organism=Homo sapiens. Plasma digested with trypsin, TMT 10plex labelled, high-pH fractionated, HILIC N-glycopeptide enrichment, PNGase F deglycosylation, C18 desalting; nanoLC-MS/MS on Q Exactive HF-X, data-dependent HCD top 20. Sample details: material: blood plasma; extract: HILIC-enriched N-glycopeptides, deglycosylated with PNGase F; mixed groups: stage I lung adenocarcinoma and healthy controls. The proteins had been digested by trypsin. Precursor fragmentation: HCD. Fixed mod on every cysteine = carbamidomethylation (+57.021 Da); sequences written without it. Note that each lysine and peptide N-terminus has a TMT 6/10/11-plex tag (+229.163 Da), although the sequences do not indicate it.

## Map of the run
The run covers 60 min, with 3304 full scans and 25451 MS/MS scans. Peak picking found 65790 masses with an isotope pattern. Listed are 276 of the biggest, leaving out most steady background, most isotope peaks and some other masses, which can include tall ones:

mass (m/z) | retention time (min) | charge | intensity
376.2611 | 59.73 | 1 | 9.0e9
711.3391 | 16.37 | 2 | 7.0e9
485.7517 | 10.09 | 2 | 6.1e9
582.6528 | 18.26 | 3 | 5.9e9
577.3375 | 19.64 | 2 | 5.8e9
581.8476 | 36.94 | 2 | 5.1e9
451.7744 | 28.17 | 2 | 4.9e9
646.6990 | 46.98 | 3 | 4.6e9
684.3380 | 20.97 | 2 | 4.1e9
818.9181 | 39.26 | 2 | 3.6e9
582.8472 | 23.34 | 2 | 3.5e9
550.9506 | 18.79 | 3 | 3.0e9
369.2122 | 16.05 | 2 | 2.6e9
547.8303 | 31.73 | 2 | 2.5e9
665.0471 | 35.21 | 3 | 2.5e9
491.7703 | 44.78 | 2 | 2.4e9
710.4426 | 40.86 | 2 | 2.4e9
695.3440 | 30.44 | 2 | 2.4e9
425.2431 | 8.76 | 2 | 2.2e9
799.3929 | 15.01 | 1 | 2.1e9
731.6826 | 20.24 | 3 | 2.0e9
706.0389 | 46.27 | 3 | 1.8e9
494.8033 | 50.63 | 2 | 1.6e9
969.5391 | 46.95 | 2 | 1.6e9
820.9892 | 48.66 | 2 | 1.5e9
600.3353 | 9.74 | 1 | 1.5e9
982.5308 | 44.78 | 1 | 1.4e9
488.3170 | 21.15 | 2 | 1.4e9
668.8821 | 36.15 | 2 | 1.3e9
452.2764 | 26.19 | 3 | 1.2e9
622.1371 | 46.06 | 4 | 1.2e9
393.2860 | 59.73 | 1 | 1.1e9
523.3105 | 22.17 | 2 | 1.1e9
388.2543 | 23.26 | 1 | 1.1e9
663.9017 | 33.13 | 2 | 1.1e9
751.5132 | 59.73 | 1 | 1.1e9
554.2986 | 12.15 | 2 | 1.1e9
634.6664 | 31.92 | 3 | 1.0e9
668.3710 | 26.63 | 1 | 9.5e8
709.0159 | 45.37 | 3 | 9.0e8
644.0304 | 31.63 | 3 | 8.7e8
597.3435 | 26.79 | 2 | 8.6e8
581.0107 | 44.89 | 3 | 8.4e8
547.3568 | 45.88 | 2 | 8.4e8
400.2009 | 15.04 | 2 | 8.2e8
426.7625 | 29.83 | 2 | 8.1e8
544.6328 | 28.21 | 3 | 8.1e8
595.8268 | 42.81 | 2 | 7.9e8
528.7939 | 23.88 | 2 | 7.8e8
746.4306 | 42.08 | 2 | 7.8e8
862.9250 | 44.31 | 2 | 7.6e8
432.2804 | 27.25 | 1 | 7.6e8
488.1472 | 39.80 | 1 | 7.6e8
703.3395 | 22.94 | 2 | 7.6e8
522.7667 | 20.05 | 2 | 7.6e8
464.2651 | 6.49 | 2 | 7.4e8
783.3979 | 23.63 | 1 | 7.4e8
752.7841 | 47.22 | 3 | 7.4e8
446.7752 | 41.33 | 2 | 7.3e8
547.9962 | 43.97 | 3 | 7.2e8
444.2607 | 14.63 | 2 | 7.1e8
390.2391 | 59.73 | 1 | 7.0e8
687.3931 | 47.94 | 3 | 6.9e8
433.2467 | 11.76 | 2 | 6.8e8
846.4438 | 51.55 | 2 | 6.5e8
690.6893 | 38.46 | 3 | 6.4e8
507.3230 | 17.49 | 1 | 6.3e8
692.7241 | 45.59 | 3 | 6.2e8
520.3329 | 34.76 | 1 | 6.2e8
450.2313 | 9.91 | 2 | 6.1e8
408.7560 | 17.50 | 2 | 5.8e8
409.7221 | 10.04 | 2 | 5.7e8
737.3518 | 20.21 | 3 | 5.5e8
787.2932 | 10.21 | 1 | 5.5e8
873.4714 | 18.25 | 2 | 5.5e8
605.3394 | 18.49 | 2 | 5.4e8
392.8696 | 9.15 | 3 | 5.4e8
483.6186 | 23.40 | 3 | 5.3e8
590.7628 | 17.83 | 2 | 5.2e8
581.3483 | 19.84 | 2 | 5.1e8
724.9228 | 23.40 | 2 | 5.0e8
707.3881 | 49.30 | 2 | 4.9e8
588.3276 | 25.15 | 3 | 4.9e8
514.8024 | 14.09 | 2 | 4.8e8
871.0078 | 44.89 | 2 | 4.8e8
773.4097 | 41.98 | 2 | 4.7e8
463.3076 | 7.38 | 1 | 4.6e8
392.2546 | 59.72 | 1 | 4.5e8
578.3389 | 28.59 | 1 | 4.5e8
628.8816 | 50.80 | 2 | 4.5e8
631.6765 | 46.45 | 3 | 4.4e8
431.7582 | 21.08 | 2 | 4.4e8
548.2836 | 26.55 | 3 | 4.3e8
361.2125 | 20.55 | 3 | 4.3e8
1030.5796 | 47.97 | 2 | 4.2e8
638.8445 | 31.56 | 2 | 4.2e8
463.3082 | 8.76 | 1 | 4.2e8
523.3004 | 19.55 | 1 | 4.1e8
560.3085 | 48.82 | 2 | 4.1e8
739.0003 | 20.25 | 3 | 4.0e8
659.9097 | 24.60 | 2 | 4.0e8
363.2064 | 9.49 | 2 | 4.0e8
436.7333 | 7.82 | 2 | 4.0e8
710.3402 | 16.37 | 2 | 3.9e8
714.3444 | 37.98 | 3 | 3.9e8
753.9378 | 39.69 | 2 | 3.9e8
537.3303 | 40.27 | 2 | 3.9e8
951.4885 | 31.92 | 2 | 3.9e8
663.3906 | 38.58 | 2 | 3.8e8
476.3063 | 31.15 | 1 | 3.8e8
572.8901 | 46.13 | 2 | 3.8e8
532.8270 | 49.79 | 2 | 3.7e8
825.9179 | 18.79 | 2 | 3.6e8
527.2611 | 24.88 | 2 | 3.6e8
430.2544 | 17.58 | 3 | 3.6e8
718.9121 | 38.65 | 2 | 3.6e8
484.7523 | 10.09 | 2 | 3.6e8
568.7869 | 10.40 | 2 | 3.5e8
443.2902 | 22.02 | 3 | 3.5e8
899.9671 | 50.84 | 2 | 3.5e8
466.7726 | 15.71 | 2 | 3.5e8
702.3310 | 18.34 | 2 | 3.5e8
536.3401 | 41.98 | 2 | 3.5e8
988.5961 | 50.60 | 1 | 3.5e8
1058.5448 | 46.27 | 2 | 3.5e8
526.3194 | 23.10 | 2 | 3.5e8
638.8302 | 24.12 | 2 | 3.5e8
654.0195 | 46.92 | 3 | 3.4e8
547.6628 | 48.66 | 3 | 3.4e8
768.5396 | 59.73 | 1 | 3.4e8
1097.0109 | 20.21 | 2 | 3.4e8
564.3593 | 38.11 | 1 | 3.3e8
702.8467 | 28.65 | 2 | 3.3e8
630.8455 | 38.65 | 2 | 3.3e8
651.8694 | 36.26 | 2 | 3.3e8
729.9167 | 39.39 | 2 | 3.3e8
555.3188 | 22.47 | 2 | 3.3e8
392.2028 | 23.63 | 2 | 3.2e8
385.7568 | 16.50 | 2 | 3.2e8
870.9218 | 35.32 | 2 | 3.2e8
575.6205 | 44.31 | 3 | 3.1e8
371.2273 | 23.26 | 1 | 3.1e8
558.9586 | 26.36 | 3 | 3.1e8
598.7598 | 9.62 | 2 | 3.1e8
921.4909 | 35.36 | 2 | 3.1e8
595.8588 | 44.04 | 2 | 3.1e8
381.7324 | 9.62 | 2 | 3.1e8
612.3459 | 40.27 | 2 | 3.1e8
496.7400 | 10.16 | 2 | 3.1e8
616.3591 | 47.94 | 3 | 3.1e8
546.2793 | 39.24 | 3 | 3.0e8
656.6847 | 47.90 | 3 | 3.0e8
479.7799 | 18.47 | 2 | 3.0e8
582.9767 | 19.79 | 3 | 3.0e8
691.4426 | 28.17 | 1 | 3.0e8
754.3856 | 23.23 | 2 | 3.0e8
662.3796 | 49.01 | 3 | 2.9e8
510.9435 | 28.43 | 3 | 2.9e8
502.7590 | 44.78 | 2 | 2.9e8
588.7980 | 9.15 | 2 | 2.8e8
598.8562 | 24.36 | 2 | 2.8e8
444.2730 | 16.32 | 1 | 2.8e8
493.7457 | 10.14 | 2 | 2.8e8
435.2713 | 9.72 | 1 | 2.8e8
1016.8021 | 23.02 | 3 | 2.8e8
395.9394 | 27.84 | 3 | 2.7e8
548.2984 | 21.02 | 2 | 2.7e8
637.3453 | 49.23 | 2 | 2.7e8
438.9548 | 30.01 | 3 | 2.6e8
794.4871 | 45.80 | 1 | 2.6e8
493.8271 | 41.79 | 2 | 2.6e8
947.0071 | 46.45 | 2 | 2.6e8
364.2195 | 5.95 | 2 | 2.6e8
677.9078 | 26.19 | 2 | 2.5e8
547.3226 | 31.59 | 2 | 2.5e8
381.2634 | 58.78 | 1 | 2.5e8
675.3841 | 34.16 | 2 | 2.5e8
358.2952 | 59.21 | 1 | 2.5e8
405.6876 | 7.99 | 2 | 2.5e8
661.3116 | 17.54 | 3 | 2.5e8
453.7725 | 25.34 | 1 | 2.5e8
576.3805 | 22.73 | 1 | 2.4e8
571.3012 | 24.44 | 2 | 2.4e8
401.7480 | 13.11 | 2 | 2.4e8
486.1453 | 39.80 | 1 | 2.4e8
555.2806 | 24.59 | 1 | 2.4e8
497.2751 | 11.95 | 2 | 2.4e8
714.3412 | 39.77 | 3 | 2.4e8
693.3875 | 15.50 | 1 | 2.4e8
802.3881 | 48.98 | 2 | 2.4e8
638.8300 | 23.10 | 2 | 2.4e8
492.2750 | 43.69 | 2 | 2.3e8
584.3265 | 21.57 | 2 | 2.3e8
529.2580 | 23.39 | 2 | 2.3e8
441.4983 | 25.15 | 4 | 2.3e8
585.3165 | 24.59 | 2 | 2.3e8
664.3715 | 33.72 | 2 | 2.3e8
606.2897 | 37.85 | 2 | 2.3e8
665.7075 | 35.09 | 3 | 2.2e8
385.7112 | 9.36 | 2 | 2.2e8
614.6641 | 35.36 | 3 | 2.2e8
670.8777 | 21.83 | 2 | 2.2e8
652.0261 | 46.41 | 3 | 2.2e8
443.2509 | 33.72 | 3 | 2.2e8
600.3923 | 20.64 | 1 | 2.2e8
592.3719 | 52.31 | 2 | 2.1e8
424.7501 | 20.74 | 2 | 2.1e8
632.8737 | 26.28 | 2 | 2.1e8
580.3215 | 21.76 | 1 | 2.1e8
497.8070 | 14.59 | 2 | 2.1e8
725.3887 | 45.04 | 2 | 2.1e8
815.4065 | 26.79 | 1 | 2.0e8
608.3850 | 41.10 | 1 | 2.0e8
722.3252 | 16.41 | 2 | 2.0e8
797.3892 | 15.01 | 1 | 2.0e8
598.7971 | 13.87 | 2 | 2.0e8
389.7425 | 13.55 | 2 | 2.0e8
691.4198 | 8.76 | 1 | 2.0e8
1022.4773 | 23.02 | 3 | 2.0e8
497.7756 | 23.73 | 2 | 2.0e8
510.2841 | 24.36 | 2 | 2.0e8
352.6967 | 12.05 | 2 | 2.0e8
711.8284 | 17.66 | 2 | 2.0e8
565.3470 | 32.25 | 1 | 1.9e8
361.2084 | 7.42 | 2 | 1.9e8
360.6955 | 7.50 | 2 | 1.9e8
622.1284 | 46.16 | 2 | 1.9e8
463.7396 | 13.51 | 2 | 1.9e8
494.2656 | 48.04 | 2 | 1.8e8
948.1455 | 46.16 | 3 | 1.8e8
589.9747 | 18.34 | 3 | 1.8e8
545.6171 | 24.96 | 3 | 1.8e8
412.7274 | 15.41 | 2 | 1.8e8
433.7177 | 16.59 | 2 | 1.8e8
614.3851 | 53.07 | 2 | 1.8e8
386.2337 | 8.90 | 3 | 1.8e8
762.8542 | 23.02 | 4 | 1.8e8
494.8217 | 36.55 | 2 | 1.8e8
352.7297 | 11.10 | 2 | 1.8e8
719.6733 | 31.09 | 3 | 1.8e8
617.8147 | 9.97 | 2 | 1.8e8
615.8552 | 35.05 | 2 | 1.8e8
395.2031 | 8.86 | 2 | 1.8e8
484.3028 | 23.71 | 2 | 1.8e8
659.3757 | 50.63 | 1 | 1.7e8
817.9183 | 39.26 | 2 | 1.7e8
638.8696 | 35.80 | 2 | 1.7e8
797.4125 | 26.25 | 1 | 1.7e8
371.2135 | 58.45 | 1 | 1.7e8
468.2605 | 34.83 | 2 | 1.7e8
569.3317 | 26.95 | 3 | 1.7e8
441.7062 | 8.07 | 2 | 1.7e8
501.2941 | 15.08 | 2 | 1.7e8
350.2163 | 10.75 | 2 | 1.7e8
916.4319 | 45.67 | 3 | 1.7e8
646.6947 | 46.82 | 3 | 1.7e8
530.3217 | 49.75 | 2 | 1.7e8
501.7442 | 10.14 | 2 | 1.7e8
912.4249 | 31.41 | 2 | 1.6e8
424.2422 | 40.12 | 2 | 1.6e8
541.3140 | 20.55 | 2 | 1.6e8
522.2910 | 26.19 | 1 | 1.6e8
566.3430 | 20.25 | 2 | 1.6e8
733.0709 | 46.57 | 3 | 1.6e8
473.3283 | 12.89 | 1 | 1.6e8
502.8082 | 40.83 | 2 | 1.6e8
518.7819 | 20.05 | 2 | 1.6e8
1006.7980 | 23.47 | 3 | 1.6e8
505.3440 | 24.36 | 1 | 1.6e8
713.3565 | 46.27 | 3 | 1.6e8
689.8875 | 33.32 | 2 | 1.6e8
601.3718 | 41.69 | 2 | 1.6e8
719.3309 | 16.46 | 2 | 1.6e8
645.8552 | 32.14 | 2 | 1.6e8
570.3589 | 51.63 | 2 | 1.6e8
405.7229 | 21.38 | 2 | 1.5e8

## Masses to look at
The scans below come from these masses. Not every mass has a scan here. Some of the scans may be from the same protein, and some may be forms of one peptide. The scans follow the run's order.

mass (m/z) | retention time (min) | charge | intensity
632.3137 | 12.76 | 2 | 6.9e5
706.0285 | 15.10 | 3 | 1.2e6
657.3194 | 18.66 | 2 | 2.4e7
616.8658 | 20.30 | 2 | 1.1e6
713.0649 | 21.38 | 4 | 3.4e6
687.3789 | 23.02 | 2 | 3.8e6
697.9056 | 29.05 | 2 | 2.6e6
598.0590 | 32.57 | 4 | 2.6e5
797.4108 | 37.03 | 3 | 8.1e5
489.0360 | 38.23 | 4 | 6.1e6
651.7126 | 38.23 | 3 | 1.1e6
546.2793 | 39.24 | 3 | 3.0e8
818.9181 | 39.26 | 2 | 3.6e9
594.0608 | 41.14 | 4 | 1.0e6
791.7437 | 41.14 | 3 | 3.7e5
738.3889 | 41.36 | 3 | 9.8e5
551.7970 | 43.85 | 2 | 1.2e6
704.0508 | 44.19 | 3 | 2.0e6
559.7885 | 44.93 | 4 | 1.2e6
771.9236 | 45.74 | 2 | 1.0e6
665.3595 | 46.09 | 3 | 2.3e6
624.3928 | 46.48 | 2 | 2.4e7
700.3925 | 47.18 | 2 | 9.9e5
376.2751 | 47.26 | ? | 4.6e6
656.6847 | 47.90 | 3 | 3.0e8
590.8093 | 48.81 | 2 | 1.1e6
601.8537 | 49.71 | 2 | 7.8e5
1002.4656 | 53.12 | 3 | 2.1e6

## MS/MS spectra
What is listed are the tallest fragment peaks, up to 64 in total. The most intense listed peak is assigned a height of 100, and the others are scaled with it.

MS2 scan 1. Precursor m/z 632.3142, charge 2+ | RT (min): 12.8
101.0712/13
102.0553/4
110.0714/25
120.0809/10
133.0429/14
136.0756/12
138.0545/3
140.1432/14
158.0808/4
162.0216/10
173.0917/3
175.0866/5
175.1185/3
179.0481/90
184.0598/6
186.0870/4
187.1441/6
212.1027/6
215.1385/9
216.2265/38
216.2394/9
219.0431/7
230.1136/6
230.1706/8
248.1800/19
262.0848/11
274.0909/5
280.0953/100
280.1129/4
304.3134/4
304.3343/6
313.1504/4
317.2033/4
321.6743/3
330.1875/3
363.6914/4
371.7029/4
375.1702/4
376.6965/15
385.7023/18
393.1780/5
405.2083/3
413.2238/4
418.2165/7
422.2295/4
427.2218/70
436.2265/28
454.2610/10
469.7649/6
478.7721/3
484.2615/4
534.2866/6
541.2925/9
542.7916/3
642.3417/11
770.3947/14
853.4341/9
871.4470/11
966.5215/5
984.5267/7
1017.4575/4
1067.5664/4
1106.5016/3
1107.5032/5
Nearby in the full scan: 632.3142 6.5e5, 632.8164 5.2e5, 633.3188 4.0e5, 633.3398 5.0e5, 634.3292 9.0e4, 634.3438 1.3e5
Possible peptides:
#1 SHSTQTLTC (confidence 99%)
Identified fragments: [(280.0953, "y2"), (179.0481, "y1"), (427.2218, "b6-H2O++"), (436.2265, "b6++"), (110.0714, "imm. H"), (385.7023, "b5++"), (376.6965, "b5-H2O++"), (770.3947, "b5"), (133.0429, "imm. C(cam)"), (101.0712, "imm. Q"), (642.3417, "b4"), (871.4470, "b6"), (262.0848, "y2-H2O"), (454.2610, "b2"), (541.2925, "b3"), (853.4341, "b6-H2O"), (215.1385, "internal-TL"), (230.1706, "cleaved tag"), (984.5267, "b7"), (534.2866, "b8-H2O++"), (187.1441, "internal-TL-CO"), (212.1027, "internal-TQ-H2O"), (230.1136, "internal-TQ"), (393.1780, "y3"), (966.5215, "b7-H2O"), (1067.5664, "b8-H2O"), (317.2033, "b1"), (375.1702, "y3-H2O"), (321.6743, "b4++")]

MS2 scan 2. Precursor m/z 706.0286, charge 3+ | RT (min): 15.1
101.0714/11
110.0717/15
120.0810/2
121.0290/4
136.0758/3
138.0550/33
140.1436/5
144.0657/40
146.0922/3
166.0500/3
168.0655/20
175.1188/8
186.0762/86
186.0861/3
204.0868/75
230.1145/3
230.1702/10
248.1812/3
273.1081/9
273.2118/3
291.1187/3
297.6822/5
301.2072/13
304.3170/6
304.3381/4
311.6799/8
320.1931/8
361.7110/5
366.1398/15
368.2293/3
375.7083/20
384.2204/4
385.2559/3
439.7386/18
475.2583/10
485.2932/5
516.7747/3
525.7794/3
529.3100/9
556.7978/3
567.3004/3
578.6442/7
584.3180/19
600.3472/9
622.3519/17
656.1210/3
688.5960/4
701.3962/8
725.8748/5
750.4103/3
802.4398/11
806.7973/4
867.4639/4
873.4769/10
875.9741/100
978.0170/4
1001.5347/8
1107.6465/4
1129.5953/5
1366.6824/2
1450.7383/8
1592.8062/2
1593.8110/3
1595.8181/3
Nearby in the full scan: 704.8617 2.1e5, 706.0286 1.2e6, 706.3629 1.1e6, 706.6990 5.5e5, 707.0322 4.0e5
Possible peptides:
#1 APSHQQATTAGSPLR and O-linked sugar of composition HexNAc1Hex1 (+365.132 Da), position not fixed by the fragments (confidence 90%)
Identified fragments: [(875.9741, "Y0++"), (186.0762, "oxonium HexNAc-H2O"), (204.0868, "oxonium HexNAc"), (144.0657, "oxonium HexNAc fragment"), (138.0550, "oxonium HexNAc fragment"), (375.7083, "b5++"), (168.0655, "oxonium HexNAc-2H2O"), (584.3180, "Y0+++"), (439.7386, "b6++"), (622.3519, "b4"), (366.1398, "oxonium HexHexNAc"), (110.0717, "imm. H"), (301.2072, "b1"), (101.0714, "imm. Q"), (802.4398, "y8"), (873.4769, "y9"), (230.1702, "cleaved tag"), (475.2583, "b7++"), (529.3100, "y5"), (600.3472, "y6"), (1450.7383, "y14"), (311.6799, "b4++"), (1001.5347, "y10"), (175.1188, "y1"), (701.3962, "y7"), (485.2932, "b3"), (725.8748, "y14++"), (1129.5953, "y11"), (750.4103, "b5"), (525.7794, "b8++"), (567.3004, "b9-H2O++"), (385.2559, "y3"), (368.2293, "y3-NH3"), (516.7747, "b8-H2O++"), (273.2118, "a1"), (230.1145, "internal-TAG"), (1366.6824, "b12")]

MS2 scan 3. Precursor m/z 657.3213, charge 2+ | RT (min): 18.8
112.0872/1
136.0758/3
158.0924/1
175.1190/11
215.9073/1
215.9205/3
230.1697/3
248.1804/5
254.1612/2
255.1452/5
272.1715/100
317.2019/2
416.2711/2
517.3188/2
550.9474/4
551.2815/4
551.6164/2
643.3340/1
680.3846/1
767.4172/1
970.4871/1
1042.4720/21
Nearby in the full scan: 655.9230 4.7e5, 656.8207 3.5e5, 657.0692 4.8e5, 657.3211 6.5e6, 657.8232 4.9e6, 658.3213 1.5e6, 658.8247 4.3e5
Possible peptides:
#1 SVTYSCDPR (confidence 99%)
Identified fragments: [(272.1715, "y2"), (1042.4720, "b7"), (175.1190, "y1"), (255.1452, "y2-NH3"), (230.1697, "cleaved tag"), (136.0758, "imm. Y"), (416.2711, "b2"), (317.2019, "b1"), (254.1612, "y2-H2O"), (517.3188, "b3"), (680.3846, "b4"), (158.0924, "y1-NH3"), (112.0872, "imm. R-NH3"), (767.4172, "b5")]

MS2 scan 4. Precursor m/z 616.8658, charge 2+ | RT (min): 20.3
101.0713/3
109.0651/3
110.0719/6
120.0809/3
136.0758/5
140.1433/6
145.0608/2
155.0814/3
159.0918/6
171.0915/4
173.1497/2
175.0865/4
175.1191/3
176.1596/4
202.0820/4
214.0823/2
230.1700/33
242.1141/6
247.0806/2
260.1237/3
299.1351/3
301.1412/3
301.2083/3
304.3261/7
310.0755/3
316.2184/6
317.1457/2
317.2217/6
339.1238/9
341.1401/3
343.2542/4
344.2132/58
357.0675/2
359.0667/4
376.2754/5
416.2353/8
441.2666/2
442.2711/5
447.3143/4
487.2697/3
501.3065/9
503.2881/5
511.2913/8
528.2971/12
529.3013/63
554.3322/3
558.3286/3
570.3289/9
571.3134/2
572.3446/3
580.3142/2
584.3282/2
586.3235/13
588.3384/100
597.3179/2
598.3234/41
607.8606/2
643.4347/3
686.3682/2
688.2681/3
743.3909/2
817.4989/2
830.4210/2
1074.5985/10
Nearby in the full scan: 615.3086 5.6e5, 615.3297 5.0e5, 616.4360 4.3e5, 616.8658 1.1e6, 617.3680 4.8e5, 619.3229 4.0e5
Possible peptides:
#1 ADSSPVKA (confidence 55%)
#2 other (confidence 45%)
Identified fragments: [(230.1700, "cleaved tag"), (416.2353, "b2"), (447.3143, "y2"), (301.2083, "b1"), (572.3446, "b7++"), (643.4347, "y4"), (607.8606, "p-H2O++"), (817.4989, "y6")]

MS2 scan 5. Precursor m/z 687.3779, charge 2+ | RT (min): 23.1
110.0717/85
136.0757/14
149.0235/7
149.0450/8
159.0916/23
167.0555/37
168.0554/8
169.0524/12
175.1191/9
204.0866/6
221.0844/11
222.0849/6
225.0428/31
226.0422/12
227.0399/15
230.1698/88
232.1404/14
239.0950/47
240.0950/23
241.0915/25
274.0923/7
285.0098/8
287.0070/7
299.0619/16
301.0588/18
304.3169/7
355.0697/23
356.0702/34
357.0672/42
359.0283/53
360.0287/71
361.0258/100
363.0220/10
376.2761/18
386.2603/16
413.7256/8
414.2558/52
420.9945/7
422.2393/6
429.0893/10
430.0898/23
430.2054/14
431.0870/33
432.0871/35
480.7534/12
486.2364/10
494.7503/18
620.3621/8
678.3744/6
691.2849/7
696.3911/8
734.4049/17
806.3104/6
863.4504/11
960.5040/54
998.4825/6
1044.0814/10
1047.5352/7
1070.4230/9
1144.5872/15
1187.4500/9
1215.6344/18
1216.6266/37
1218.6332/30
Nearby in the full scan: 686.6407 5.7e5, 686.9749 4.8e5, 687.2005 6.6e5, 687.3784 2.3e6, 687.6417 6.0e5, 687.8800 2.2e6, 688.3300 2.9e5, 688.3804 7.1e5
Possible peptides:
#1 PSPPTCEK (confidence 55%)
#2 other (confidence 45%)
Identified fragments: [(230.1698, "cleaved tag"), (960.5040, "y6"), (414.2558, "b2"), (376.2761, "y1"), (386.2603, "a2"), (480.7534, "y6++"), (863.4504, "y5"), (1047.5352, "y7"), (678.3744, "p-H2O++"), (998.4825, "b7")]

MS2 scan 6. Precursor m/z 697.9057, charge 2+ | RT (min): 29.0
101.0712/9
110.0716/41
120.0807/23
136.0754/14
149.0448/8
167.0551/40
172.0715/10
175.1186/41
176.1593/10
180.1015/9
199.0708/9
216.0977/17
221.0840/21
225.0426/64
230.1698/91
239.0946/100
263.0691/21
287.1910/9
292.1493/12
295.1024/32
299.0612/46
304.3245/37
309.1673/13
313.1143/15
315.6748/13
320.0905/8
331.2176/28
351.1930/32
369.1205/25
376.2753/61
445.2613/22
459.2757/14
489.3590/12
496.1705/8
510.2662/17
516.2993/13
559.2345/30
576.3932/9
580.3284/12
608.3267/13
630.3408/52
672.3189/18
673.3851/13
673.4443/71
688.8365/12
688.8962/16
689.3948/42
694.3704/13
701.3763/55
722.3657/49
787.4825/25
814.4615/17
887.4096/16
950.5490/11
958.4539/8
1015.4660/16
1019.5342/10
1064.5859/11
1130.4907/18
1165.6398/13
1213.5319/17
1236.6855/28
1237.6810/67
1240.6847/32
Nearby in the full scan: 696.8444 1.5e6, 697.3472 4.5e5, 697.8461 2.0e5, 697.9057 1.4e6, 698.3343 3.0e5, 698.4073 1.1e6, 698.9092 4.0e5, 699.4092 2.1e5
Possible peptides:
#1 TNYNPSLK (confidence 99%)
Identified fragments: [(230.1698, "cleaved tag"), (673.4443, "y4"), (376.2753, "y1"), (722.3657, "b4"), (689.3948, "p-NH3++"), (331.2176, "b1"), (787.4825, "y5"), (445.2613, "b2"), (688.8962, "p-H2O++"), (136.0754, "imm. Y"), (694.3704, "a4"), (608.3267, "b3"), (489.3590, "y2"), (580.3284, "a3"), (950.5490, "y6"), (1064.5859, "y7"), (1019.5342, "b7"), (576.3932, "y3")]

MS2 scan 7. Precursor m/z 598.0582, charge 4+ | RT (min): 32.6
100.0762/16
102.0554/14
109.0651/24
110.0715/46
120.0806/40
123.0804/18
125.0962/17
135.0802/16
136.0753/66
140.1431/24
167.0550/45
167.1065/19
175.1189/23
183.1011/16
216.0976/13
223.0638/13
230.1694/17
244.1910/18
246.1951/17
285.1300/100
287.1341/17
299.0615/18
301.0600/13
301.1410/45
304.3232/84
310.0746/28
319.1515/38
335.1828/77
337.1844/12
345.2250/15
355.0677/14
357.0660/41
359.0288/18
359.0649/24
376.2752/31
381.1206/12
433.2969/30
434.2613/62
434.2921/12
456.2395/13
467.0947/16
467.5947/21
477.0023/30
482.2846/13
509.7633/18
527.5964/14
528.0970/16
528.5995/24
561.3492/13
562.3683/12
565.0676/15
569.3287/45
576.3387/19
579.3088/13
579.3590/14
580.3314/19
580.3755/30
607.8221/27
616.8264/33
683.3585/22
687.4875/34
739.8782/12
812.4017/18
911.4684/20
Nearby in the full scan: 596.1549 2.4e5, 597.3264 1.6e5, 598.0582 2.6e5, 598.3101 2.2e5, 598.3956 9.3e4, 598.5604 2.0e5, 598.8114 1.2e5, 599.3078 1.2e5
Possible peptides:
#1 MRPSTDTITVM(+15.99)VENSHGLR (confidence 90%)
Identified fragments: [(110.0715, "imm. H"), (616.8264, "b9++"), (607.8221, "b9-H2O++"), (175.1189, "y1"), (683.3585, "y6"), (911.4684, "y8"), (812.4017, "y7"), (509.7633, "b7++"), (230.1694, "cleaved tag"), (345.2250, "y3"), (102.0554, "imm. E"), (482.2846, "y4"), (456.2395, "y8++"), (739.8782, "b11++")]

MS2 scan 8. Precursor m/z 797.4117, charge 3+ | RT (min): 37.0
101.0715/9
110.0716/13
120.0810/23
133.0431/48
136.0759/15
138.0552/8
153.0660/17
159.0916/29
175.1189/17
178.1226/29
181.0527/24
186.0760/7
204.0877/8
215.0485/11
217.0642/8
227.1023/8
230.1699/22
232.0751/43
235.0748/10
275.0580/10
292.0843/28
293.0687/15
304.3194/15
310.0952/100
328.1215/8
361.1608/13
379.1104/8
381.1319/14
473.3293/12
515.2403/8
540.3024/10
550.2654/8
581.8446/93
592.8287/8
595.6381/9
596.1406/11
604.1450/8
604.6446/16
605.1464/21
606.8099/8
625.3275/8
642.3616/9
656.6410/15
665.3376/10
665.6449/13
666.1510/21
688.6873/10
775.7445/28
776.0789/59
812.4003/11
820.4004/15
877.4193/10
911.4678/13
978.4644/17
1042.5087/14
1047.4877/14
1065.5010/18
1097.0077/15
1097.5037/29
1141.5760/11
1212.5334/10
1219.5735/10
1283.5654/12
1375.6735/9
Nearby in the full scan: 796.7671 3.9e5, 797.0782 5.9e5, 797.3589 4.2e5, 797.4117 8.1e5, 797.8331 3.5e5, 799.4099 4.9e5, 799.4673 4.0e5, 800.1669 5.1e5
Possible peptides:
#1 M(+15.99)RPSTDTITVMVENSHGLR isolated at M+1 (confidence 80%)
#2 other (confidence 20%)
Identified fragments: [(776.0789, "p-CH4SO+++ M+1"), (775.7445, "p-CH4SO+++"), (230.1699, "cleaved tag"), (175.1189, "y1"), (1042.5087, "y9"), (911.4678, "y8"), (110.0716, "imm. H"), (1141.5760, "y10"), (812.4003, "y7")]

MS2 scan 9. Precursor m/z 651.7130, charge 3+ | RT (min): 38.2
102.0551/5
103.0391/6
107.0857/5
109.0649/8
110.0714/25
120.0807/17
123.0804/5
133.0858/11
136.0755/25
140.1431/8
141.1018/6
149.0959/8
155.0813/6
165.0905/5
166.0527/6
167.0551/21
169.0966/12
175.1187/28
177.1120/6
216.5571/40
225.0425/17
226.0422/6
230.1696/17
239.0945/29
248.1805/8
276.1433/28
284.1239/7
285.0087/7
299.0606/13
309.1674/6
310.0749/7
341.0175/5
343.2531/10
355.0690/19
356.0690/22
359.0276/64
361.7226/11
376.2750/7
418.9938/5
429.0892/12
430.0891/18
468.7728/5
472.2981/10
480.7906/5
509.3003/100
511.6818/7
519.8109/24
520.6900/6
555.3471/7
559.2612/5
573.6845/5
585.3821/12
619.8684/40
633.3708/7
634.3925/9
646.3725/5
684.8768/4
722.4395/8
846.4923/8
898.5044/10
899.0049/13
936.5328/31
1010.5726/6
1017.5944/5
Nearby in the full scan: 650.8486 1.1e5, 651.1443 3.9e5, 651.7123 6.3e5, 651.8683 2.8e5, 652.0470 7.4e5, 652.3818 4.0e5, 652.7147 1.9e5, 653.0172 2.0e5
Possible peptides:
#1 LELHVDGPPPRPQLR (confidence 99%)
Identified fragments: [(509.3003, "y9++"), (936.5328, "b6"), (175.1187, "y1"), (110.0714, "imm. H"), (230.1696, "cleaved tag"), (585.3821, "b3"), (361.7226, "b4++"), (472.2981, "b2"), (343.2531, "b1"), (846.4923, "y7-NH3"), (722.4395, "b4"), (1017.5944, "y9"), (102.0551, "imm. E"), (468.7728, "b6++"), (480.7906, "y8++"), (684.8768, "y12++")]

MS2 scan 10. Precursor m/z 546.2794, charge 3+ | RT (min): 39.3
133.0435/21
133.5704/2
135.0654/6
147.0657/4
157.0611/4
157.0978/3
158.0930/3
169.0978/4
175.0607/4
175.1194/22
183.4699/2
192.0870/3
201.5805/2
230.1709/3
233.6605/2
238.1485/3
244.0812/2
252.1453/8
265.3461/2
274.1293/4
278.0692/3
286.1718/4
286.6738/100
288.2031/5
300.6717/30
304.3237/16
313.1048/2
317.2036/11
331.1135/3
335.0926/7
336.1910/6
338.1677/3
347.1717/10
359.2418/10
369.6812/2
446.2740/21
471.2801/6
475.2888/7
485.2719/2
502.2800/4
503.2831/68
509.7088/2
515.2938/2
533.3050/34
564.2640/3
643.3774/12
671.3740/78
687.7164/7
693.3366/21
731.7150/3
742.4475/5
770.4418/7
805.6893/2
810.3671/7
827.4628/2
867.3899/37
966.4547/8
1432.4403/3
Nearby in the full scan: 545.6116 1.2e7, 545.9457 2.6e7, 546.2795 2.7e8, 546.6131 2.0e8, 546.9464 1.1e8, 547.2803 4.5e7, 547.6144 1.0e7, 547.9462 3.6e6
Possible peptides:
#1 SWPAVGN(+0.98)CSSALR isolated at M+2 (confidence 85%)
#2 other (confidence 15%)
Identified fragments: [(671.3740, "b4"), (503.2831, "b2"), (533.3050, "y5"), (175.1194, "y1"), (693.3366, "y6"), (133.0435, "imm. C(cam)"), (446.2740, "y4"), (643.3774, "a4"), (317.2036, "b1"), (359.2418, "y3"), (347.1717, "y6++"), (475.2888, "a2"), (770.4418, "b5"), (288.2031, "y2"), (742.4475, "a5"), (169.0978, "internal-PA"), (157.0978, "internal-VG"), (230.1709, "cleaved tag"), (338.1677, "y6-H2O++"), (158.0930, "y1-NH3"), (485.2719, "b2-H2O"), (827.4628, "b6"), (515.2938, "y5-H2O")]

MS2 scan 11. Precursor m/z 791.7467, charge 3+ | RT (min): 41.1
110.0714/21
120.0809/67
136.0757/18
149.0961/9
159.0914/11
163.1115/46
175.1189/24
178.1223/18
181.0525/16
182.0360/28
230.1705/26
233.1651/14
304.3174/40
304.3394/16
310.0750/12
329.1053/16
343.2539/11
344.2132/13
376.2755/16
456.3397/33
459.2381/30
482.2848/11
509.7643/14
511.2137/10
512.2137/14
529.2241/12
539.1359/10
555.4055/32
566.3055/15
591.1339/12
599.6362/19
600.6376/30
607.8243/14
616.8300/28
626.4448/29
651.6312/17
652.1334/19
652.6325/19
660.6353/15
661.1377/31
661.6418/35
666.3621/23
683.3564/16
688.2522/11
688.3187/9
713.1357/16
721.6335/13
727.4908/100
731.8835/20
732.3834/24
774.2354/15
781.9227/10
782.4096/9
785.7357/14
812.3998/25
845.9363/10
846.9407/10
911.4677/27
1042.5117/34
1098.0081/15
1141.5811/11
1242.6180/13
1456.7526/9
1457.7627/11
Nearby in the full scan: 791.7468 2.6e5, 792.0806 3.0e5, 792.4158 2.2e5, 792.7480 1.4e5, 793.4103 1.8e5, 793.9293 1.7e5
Compared with scan 7, the neutral mass is about 15.99 Da lighter. Recurring here: that scan's b7++, b9++, y1, y4, y6, y7 and y8. Moved by the same mass, divided by the ion's charge: scan 7's b11++ to 731.8835.
Possible peptides:
#1 MRPSTDTITVMVENSHGLR (confidence 99%)
Identified fragments: [(1042.5117, "y9"), (459.2381, "b6++"), (616.8300, "b9++"), (911.4677, "y8"), (230.1705, "cleaved tag"), (812.3998, "y7"), (175.1189, "y1"), (732.3834, "b11++ M+1"), (666.3621, "b10++"), (110.0714, "imm. H"), (731.8835, "b11++"), (683.3564, "y6"), (566.3055, "b8++"), (607.8243, "b9-H2O++"), (785.7357, "p-H2O+++"), (509.7643, "b7++"), (1242.6180, "y11"), (482.2848, "y4"), (1141.5811, "y10"), (1457.7627, "y13 M+1"), (845.9363, "b13++"), (1456.7526, "y13")]

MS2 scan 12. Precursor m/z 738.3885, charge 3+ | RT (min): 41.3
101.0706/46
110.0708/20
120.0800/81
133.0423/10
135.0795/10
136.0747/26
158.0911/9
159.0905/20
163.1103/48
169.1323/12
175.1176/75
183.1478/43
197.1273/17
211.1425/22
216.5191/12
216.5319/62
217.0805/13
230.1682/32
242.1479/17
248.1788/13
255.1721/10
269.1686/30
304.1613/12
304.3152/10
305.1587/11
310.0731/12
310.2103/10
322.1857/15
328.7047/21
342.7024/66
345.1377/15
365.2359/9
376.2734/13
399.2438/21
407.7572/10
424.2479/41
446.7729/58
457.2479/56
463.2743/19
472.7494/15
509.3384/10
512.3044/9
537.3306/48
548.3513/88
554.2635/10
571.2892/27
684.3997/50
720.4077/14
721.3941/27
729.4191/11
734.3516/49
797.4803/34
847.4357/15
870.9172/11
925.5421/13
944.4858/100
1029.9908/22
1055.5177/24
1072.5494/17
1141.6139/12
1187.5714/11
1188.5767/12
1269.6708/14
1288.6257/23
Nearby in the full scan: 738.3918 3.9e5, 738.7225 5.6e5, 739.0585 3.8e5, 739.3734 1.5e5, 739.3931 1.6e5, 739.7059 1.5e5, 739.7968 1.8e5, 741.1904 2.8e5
Possible peptides:
#1 GHLFLQTDQPIYNPGQR (confidence 90%)
Identified fragments: [(944.4858, "y8"), (120.0800, "imm. F"), (175.1176, "y1"), (342.7024, "b4++"), (457.2479, "y4"), (684.3997, "b4"), (734.3516, "y6"), (537.3306, "b3"), (101.0706, "imm. Q"), (183.1478, "internal-PI-CO"), (424.2479, "b2"), (797.4803, "b5"), (230.1682, "cleaved tag"), (269.1686, "b3++"), (571.2892, "y5"), (136.0747, "imm. Y"), (1055.5177, "y9-NH3"), (1288.6257, "y11"), (211.1425, "internal-PI"), (399.2438, "b5++"), (110.0708, "imm. H"), (463.2743, "b6++"), (1072.5494, "y9"), (242.1479, "internal-LQ"), (847.4357, "y7"), (345.1377, "internal-QTD"), (472.7494, "y8++"), (1269.6708, "b9"), (217.0805, "internal-TD"), (925.5421, "b6"), (1141.6139, "b8"), (1188.5767, "y10 M+1"), (1187.5714, "y10"), (509.3384, "a3"), (554.2635, "y5-NH3"), (158.0911, "y1-NH3")]

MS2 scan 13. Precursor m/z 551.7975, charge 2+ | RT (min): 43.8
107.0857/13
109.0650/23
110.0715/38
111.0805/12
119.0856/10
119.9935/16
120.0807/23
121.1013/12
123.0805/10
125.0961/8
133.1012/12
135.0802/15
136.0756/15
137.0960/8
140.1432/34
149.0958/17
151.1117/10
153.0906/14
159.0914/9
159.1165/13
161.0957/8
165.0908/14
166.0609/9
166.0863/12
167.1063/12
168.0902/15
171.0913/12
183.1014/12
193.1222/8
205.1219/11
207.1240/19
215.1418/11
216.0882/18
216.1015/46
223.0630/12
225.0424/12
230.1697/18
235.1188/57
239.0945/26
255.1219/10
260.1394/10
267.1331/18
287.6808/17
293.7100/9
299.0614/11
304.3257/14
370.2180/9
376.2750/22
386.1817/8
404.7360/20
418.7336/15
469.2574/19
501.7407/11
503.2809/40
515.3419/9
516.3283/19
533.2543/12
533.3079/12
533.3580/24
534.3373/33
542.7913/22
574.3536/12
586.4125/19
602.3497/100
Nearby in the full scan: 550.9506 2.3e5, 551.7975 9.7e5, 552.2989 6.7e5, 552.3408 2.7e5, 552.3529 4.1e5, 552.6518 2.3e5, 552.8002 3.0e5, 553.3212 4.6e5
Possible peptides:
#1 SWVPHTF (confidence 75%)
#2 other (confidence 25%)
Identified fragments: [(602.3497, "b3"), (503.2809, "b2"), (110.0715, "imm. H"), (120.0807, "imm. F"), (542.7913, "p-H2O++"), (469.2574, "b6++"), (230.1697, "cleaved tag"), (267.1331, "y2"), (418.7336, "b5++"), (166.0863, "y1"), (574.3536, "a3"), (159.0914, "imm. W"), (386.1817, "y3-H2O")]

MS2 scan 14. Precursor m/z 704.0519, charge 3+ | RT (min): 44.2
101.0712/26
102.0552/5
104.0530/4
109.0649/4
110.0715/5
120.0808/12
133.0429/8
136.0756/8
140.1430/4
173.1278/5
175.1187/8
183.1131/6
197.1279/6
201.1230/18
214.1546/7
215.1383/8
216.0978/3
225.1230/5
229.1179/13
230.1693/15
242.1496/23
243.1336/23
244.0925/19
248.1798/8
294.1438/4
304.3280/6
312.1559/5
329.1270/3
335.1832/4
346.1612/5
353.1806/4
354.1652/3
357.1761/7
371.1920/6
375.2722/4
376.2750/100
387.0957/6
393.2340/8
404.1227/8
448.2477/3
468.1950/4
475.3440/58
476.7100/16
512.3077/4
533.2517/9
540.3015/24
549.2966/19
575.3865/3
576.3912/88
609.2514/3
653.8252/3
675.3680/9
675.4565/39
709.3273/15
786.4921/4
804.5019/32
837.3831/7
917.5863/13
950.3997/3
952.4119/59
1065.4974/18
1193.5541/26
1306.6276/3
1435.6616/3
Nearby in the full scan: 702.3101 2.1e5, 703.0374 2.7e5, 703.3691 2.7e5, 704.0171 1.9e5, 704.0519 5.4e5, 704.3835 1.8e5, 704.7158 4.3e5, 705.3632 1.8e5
Possible peptides:
#1 N(+0.98)TTCQDLQIEVTVK isolated at M+2 (confidence 80%)
#2 other (confidence 20%)
Identified fragments: [(376.2750, "y1"), (576.3912, "y3"), (475.3440, "y2"), (675.4565, "y4"), (804.5019, "y5"), (101.0712, "imm. Q"), (230.1693, "cleaved tag"), (917.5863, "y6"), (404.1227, "internal-CQD"), (133.0429, "imm. C(cam)"), (357.1761, "internal-QDL"), (371.1920, "internal-QIE"), (102.0552, "imm. E"), (353.1806, "internal-QIE-H2O"), (786.4921, "y5-H2O"), (950.3997, "b6")]

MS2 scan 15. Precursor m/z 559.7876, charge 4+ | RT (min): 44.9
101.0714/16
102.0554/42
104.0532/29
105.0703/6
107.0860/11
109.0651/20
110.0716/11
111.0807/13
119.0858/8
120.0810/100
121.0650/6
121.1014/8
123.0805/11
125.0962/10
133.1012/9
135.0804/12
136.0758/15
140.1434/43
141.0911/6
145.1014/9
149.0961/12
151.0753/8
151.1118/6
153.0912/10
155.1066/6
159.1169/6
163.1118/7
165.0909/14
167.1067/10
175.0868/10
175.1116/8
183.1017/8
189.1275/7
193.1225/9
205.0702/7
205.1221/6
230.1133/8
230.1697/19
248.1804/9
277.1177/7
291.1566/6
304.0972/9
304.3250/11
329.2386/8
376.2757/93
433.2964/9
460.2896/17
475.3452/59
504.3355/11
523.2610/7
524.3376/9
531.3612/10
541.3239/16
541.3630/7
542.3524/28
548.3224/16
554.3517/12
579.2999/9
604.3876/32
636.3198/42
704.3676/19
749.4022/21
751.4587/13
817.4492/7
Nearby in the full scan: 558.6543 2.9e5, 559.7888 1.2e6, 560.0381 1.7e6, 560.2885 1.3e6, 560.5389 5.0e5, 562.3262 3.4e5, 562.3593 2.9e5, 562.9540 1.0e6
Possible peptides:
#1 FSDGLESN(+0.98)SSTQFEVK isolated at M+2 (confidence 70%)
#2 FSDGLESNSSTQ(+0.98)FEVK isolated at M+2 (confidence 15%)
#3 other (confidence 15%)
Identified fragments (first sequence): [(120.0810, "imm. F"), (376.2757, "y1"), (475.3452, "y2"), (636.3198, "b4"), (102.0554, "imm. E"), (604.3876, "y3"), (749.4022, "b5"), (230.1697, "cleaved tag"), (101.0714, "imm. Q"), (751.4587, "y4"), (579.2999, "b3")]

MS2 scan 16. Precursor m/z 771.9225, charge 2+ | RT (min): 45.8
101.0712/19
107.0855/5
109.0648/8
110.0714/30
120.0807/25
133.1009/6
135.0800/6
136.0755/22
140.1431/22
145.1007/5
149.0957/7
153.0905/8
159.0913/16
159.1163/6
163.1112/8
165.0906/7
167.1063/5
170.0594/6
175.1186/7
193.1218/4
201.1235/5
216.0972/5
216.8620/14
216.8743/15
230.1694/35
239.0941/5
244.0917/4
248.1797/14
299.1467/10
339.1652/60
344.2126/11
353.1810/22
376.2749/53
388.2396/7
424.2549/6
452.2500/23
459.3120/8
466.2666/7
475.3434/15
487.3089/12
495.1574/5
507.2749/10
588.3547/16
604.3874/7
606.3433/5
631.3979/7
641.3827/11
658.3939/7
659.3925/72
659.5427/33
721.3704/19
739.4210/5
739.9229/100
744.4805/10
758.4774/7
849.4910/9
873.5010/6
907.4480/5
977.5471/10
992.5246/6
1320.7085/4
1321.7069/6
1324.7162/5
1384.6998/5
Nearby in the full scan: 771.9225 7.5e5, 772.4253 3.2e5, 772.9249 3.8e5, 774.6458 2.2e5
Possible peptides:
#1 NYVDWIM(+15.99)K (confidence 80%)
#2 other (confidence 20%)
Identified fragments: [(739.9229, "p-CH4SO++"), (376.2749, "y1"), (230.1694, "cleaved tag"), (136.0755, "imm. Y"), (721.3704, "b4"), (159.0913, "imm. W"), (344.2126, "b1"), (507.2749, "b2"), (459.3120, "y2-CH4SO"), (758.4774, "y4-CH4SO"), (873.5010, "y5-CH4SO"), (606.3433, "b3"), (907.4480, "b5")]

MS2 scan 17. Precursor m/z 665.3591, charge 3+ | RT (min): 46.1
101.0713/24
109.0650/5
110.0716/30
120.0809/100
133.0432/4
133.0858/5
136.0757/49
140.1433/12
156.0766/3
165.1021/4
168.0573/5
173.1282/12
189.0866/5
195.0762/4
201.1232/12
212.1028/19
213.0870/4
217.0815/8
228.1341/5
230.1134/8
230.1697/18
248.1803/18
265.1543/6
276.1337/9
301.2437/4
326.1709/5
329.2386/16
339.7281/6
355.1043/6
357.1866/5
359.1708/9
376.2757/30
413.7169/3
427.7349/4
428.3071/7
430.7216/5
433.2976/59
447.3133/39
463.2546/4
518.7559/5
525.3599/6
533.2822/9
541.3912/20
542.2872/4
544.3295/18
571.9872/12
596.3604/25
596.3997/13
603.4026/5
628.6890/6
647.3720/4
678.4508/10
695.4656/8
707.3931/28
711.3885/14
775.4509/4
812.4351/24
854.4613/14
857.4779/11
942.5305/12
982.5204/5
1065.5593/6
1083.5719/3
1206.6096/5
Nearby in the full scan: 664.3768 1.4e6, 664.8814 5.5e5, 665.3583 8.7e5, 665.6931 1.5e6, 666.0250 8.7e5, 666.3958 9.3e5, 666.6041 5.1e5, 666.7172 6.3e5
Possible peptides:
#1 VSQYFQTVTDYGK (confidence 99%)
Identified fragments: [(120.0809, "imm. F"), (433.2976, "y2"), (136.0757, "imm. Y"), (376.2757, "y1"), (707.3931, "b4"), (596.3604, "y3"), (101.0713, "imm. Q"), (812.4351, "y5"), (212.1028, "internal-QT-H2O"), (230.1697, "cleaved tag"), (544.3295, "b3"), (329.2386, "b1"), (711.3885, "y4"), (854.4613, "b5"), (173.1282, "internal-TV-CO"), (201.1232, "internal-TV"), (276.1337, "internal-FQ"), (217.0815, "internal-TD"), (230.1134, "internal-QT"), (1065.5593, "b7-H2O"), (982.5204, "b6"), (189.0866, "internal-TD-CO"), (301.2437, "a1"), (1083.5719, "b7")]

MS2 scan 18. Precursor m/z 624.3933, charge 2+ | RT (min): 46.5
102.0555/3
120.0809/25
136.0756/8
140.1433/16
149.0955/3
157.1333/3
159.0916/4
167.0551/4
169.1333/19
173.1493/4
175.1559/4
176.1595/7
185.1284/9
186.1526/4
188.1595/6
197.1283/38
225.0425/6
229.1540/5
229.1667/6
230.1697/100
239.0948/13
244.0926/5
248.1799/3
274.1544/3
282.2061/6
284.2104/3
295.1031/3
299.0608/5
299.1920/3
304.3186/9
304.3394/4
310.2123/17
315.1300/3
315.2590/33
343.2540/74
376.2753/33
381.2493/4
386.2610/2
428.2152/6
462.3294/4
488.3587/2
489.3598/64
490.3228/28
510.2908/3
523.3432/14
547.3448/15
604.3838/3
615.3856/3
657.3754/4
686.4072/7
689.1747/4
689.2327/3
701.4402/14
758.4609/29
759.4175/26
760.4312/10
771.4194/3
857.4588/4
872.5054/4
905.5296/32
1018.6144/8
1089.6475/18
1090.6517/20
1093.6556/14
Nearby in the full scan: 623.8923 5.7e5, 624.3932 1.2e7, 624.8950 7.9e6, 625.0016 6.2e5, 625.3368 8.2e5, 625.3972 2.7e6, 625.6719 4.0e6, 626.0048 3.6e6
Possible peptides:
#1 LFGPDLK (confidence 99%)
Identified fragments: [(230.1697, "cleaved tag"), (343.2540, "b1"), (489.3598, "y2"), (376.2753, "y1"), (315.2590, "a1"), (905.5296, "y6"), (758.4609, "y5"), (490.3228, "b2"), (759.4175, "b5"), (120.0809, "imm. F"), (547.3448, "b3"), (701.4402, "y4"), (462.3294, "a2"), (872.5054, "b6"), (604.3838, "y3"), (615.3856, "p-H2O++")]

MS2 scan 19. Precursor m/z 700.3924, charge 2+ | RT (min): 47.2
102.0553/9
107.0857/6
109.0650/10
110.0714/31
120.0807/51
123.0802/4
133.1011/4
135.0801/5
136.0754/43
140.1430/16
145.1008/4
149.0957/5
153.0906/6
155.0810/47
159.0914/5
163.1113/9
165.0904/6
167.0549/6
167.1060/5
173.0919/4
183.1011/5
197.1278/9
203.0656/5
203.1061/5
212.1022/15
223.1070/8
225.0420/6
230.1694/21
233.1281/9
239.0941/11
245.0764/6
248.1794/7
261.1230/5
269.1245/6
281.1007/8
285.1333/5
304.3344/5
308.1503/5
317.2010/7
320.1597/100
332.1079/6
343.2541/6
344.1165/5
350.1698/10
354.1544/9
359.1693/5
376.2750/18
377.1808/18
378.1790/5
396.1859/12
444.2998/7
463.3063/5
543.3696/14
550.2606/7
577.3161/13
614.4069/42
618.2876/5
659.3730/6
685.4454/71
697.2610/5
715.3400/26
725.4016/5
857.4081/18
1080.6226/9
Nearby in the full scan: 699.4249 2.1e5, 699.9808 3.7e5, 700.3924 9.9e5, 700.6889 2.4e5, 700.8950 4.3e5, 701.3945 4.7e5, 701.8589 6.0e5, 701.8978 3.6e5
Possible peptides:
#1 LTVAAPPSGGPGF (confidence 99%)
Identified fragments: [(320.1597, "y3"), (685.4454, "b5"), (120.0807, "imm. F"), (155.0810, "internal-GP"), (614.4069, "b4"), (715.3400, "y8"), (230.1694, "cleaved tag"), (377.1808, "y4"), (857.4081, "y10"), (212.1022, "internal-GGP"), (543.3696, "b3"), (396.1859, "internal-PPSGG"), (1080.6226, "b10"), (223.1070, "y2"), (444.2998, "b2"), (269.1245, "internal-GGPG"), (343.2541, "b1"), (359.1693, "y4-H2O"), (618.2876, "y7")]

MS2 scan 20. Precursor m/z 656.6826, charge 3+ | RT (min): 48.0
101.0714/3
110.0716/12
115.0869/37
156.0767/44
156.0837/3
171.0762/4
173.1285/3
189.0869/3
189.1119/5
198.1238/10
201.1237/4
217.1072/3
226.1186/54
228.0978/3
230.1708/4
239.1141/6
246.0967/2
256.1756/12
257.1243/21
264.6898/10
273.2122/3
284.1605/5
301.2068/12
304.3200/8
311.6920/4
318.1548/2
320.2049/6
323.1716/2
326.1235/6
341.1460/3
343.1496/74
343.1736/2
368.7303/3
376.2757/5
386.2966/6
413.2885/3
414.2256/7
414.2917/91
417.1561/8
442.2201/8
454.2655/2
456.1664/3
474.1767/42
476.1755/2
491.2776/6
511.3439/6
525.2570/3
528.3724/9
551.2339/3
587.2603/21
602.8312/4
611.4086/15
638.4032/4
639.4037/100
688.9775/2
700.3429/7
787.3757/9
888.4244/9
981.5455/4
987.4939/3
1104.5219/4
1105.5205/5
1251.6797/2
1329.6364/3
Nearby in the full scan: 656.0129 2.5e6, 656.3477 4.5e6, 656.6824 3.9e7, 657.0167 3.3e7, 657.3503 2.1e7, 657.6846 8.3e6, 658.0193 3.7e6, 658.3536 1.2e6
Possible peptides:
#1 ALPQPQN(+0.98)VTSLLGCTH isolated at M+2 (confidence 70%)
#2 ALPQPQ(+0.98)NVTSLLGCTH isolated at M+2 (confidence 10%)
#3 ALPQPQNVTSLLGCTH isolated at M+3 (confidence 5%)
The extra dalton could be deamidation or an isotope peak.
Identified fragments (first sequence): [(639.4037, "b4"), (414.2917, "b2"), (226.1186, "internal-PQ"), (156.0767, "y1"), (474.1767, "y4"), (257.1243, "y2"), (587.2603, "y5"), (611.4086, "a4"), (110.0716, "imm. H"), (301.2068, "b1"), (198.1238, "internal-PQ-CO"), (787.3757, "y7"), (888.4244, "y8"), (417.1561, "y3"), (700.3429, "y6"), (239.1141, "y2-H2O"), (511.3439, "b3"), (386.2966, "a2"), (230.1708, "cleaved tag"), (201.1237, "internal-VT"), (171.0762, "internal-TS-H2O"), (173.1285, "internal-VT-CO"), (456.1664, "y4-H2O"), (101.0714, "imm. Q"), (273.2122, "a1"), (189.0869, "internal-TS"), (341.1460, "internal-PQN(+0.98)"), (987.4939, "y9"), (323.1716, "internal-PQP")]

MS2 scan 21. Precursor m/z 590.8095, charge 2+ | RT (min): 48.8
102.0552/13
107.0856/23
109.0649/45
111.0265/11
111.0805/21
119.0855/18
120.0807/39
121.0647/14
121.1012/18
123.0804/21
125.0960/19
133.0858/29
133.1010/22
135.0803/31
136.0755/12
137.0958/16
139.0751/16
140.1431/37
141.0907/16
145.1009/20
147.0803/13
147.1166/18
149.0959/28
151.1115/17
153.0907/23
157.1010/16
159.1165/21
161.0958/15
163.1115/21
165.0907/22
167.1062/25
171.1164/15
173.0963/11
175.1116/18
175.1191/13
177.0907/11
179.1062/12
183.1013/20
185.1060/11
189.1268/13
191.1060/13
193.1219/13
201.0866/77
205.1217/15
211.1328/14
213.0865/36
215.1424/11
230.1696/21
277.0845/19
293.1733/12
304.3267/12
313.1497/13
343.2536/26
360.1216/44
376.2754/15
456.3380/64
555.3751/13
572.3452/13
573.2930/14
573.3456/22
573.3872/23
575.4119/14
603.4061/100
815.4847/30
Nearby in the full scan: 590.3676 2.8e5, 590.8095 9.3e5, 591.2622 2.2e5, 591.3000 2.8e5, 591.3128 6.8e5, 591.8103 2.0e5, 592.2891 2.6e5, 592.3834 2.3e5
Possible peptides:
#1 LLFPDM(+15.99)EA (confidence 95%)
Identified fragments: [(603.4061, "b3"), (201.0866, "y2-H2O"), (456.3380, "b2"), (360.1216, "internal-PDM(+15.99)"), (120.0807, "imm. F"), (815.4847, "b5"), (343.2536, "b1"), (230.1696, "cleaved tag"), (575.4119, "a3"), (102.0552, "imm. E")]

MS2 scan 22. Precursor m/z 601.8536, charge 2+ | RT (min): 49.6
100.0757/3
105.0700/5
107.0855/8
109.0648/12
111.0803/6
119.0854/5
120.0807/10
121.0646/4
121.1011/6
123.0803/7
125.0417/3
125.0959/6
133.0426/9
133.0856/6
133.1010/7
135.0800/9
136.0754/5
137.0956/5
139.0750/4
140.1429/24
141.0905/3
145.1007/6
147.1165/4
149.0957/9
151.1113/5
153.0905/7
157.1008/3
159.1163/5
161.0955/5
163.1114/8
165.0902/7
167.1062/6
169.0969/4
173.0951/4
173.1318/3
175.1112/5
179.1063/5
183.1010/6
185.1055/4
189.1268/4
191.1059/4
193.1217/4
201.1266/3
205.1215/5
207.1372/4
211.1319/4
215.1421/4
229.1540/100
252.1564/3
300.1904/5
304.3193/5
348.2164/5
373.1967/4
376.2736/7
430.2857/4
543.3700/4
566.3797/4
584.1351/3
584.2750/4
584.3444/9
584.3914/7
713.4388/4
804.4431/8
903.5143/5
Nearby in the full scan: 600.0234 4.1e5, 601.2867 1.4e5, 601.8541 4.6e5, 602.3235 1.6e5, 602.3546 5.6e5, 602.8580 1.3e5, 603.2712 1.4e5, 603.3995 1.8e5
Possible peptides:
#1 VTLTCVAPL (confidence 95%)
Identified fragments: [(229.1540, "y2"), (133.0426, "imm. C(cam)"), (804.4431, "b5"), (300.1904, "y3"), (903.5143, "b6"), (543.3700, "b3"), (430.2857, "b2")]

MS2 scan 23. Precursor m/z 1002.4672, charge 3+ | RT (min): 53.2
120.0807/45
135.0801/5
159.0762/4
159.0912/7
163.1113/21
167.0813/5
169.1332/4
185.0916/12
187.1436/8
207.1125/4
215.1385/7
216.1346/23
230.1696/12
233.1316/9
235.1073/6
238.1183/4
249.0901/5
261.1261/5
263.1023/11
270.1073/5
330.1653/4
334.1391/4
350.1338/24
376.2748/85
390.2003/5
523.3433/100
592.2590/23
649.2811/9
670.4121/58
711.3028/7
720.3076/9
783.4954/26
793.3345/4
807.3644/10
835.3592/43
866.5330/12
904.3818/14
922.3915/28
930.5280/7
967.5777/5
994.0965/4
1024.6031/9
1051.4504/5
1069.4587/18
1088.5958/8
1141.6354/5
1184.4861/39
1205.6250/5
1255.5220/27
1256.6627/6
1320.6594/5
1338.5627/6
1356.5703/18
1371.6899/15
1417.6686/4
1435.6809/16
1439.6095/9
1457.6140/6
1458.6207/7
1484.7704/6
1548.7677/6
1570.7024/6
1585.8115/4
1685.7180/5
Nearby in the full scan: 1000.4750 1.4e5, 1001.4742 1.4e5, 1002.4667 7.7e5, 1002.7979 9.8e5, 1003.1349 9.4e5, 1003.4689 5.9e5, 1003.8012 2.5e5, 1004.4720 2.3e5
Possible peptides:
#1 CSDGWSFDATTLDDN(+0.98)GTM(+15.99)LFFK isolated at M+2 (confidence 85%)
#2 CSDGWSFDATTLDDNGTM(+15.99)LFFK isolated at M+3 (confidence 5%)
The extra dalton could be deamidation or an isotope peak.
Identified fragments (first sequence): [(523.3433, "y2"), (376.2748, "y1"), (670.4121, "y3"), (120.0807, "imm. F"), (835.3592, "b5"), (1184.4861, "b8"), (922.3915, "b6"), (1255.5220, "b9"), (783.4954, "y4"), (350.1338, "internal-SFD"), (592.2590, "b3"), (1069.4587, "b7"), (1356.5703, "b10"), (904.3818, "b6-H2O"), (230.1696, "cleaved tag"), (866.5330, "y5-CH4SO"), (263.1023, "internal-FD"), (807.3644, "a5"), (1024.6031, "y7-CH4SO"), (1439.6095, "b11-H2O"), (649.2811, "b4"), (233.1316, "internal-M(+15.99)L-CO"), (187.1436, "internal-TL-CO"), (1088.5958, "y7"), (159.0912, "imm. W"), (930.5280, "y5"), (1458.6207, "b11 M+1"), (215.1385, "internal-TL"), (235.1073, "internal-SF"), (1570.7024, "b12"), (1457.6140, "b11"), (1338.5627, "b10-H2O"), (1051.4504, "b7-H2O"), (249.0901, "internal-TM(+15.99)"), (390.2003, "b1"), (1685.7180, "b13"), (261.1261, "internal-M(+15.99)L"), (967.5777, "y6-CH4SO"), (207.1125, "internal-SF-CO"), (330.1653, "internal-TLD"), (334.1391, "internal-FDA"), (159.0762, "internal-GT")]

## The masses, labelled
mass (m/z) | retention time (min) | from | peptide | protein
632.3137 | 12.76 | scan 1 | SHSTQTLTC | C4BPA
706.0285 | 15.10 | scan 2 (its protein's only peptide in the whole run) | APSHQQATTAGSPLR plus O-linked sugar of composition HexNAc1Hex1 (+365.132 Da), site not determined | F5 (rests on one peptide)
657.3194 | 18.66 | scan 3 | SVTYSCDPR | C4BPA
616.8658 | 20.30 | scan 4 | ADSSPVKA (uncertain) | IGLC2 (or a close relative), if the peptide is right
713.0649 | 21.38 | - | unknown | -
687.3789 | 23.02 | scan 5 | PSPPTCEK (uncertain) | C4BPA, if the peptide is right
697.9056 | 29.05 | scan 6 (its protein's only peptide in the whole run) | TNYNPSLK | IGHV4-34 (or a close relative) (rests on one peptide)
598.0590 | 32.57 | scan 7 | MRPSTDTITVM(+15.99)VENSHGLR | C4A (or a close relative)
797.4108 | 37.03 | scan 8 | M(+15.99)RPSTDTITVMVENSHGLR isolated at M+1 (uncertain) | C4A (or a close relative), if the peptide is right
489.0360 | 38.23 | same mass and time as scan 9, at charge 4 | LELHVDGPPPRPQLR | A1BG
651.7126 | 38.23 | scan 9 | LELHVDGPPPRPQLR | A1BG
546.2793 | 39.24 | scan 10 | SWPAVGN(+0.98)CSSALR isolated at M+2 | HPX
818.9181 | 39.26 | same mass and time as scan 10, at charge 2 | SWPAVGN(+0.98)CSSALR isolated at M+2 | HPX
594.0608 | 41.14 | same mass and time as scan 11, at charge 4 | MRPSTDTITVMVENSHGLR | C4A (or a close relative)
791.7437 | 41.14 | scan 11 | MRPSTDTITVMVENSHGLR | C4A (or a close relative)
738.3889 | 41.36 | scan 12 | GHLFLQTDQPIYNPGQR | C4A (or a close relative)
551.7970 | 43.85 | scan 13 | SWVPHTF (uncertain) | A1BG, if the peptide is right
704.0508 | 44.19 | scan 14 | N(+0.98)TTCQDLQIEVTVK isolated at M+2 (uncertain) | C4A (or a close relative), if the peptide is right
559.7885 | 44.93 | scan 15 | FSDGLESN(+0.98)SSTQFEVK isolated at M+2 (uncertain) | C4A (or a close relative)
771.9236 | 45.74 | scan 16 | NYVDWIM(+15.99)K (uncertain) | C1S, if the peptide is right
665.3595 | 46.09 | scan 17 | VSQYFQTVTDYGK | APOA2
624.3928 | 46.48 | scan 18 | LFGPDLK | SERPINF2
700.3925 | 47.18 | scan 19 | LTVAAPPSGGPGF | C4A (or a close relative)
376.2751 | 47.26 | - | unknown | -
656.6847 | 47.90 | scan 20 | ALPQPQN(+0.98)VTSLLGCTH isolated at M+2 (uncertain) | HPX
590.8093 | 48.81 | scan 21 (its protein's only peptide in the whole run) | LLFPDM(+15.99)EA | C1QB (rests on one peptide)
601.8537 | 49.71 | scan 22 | VTLTCVAPL | A1BG
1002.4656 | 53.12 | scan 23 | CSDGWSFDATTLDDN(+0.98)GTM(+15.99)LFFK isolated at M+2 | HPX

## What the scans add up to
- Scans 1 and 3: 2 peptides of C4b-binding protein alpha chain (C4BPA, P04003). These scans cover residues 88-96 and 198-206 of its 597 residues. Scan 5 may belong here too.
- Scans 7, 11, 12, 15 and 19: 4 peptides of Complement C4-A (C4A, P0C0L4). These scans cover residues 139-155, 167-185, 219-234 and 460-472 of its 1744 residues. Each could also come from a close relative. Scans 8 and 14 may belong here too.
- Scans 9 and 22: 2 peptides of Alpha-1B-glycoprotein (A1BG, P04217). These scans cover residues 228-236 and 392-406 of its 495 residues. Scan 13 may belong here too.
- Scans 10, 20 and 23: 3 peptides of Hemopexin (HPX, P02790). These scans cover residues 50-71, 181-193 and 447-462 of its 462 residues.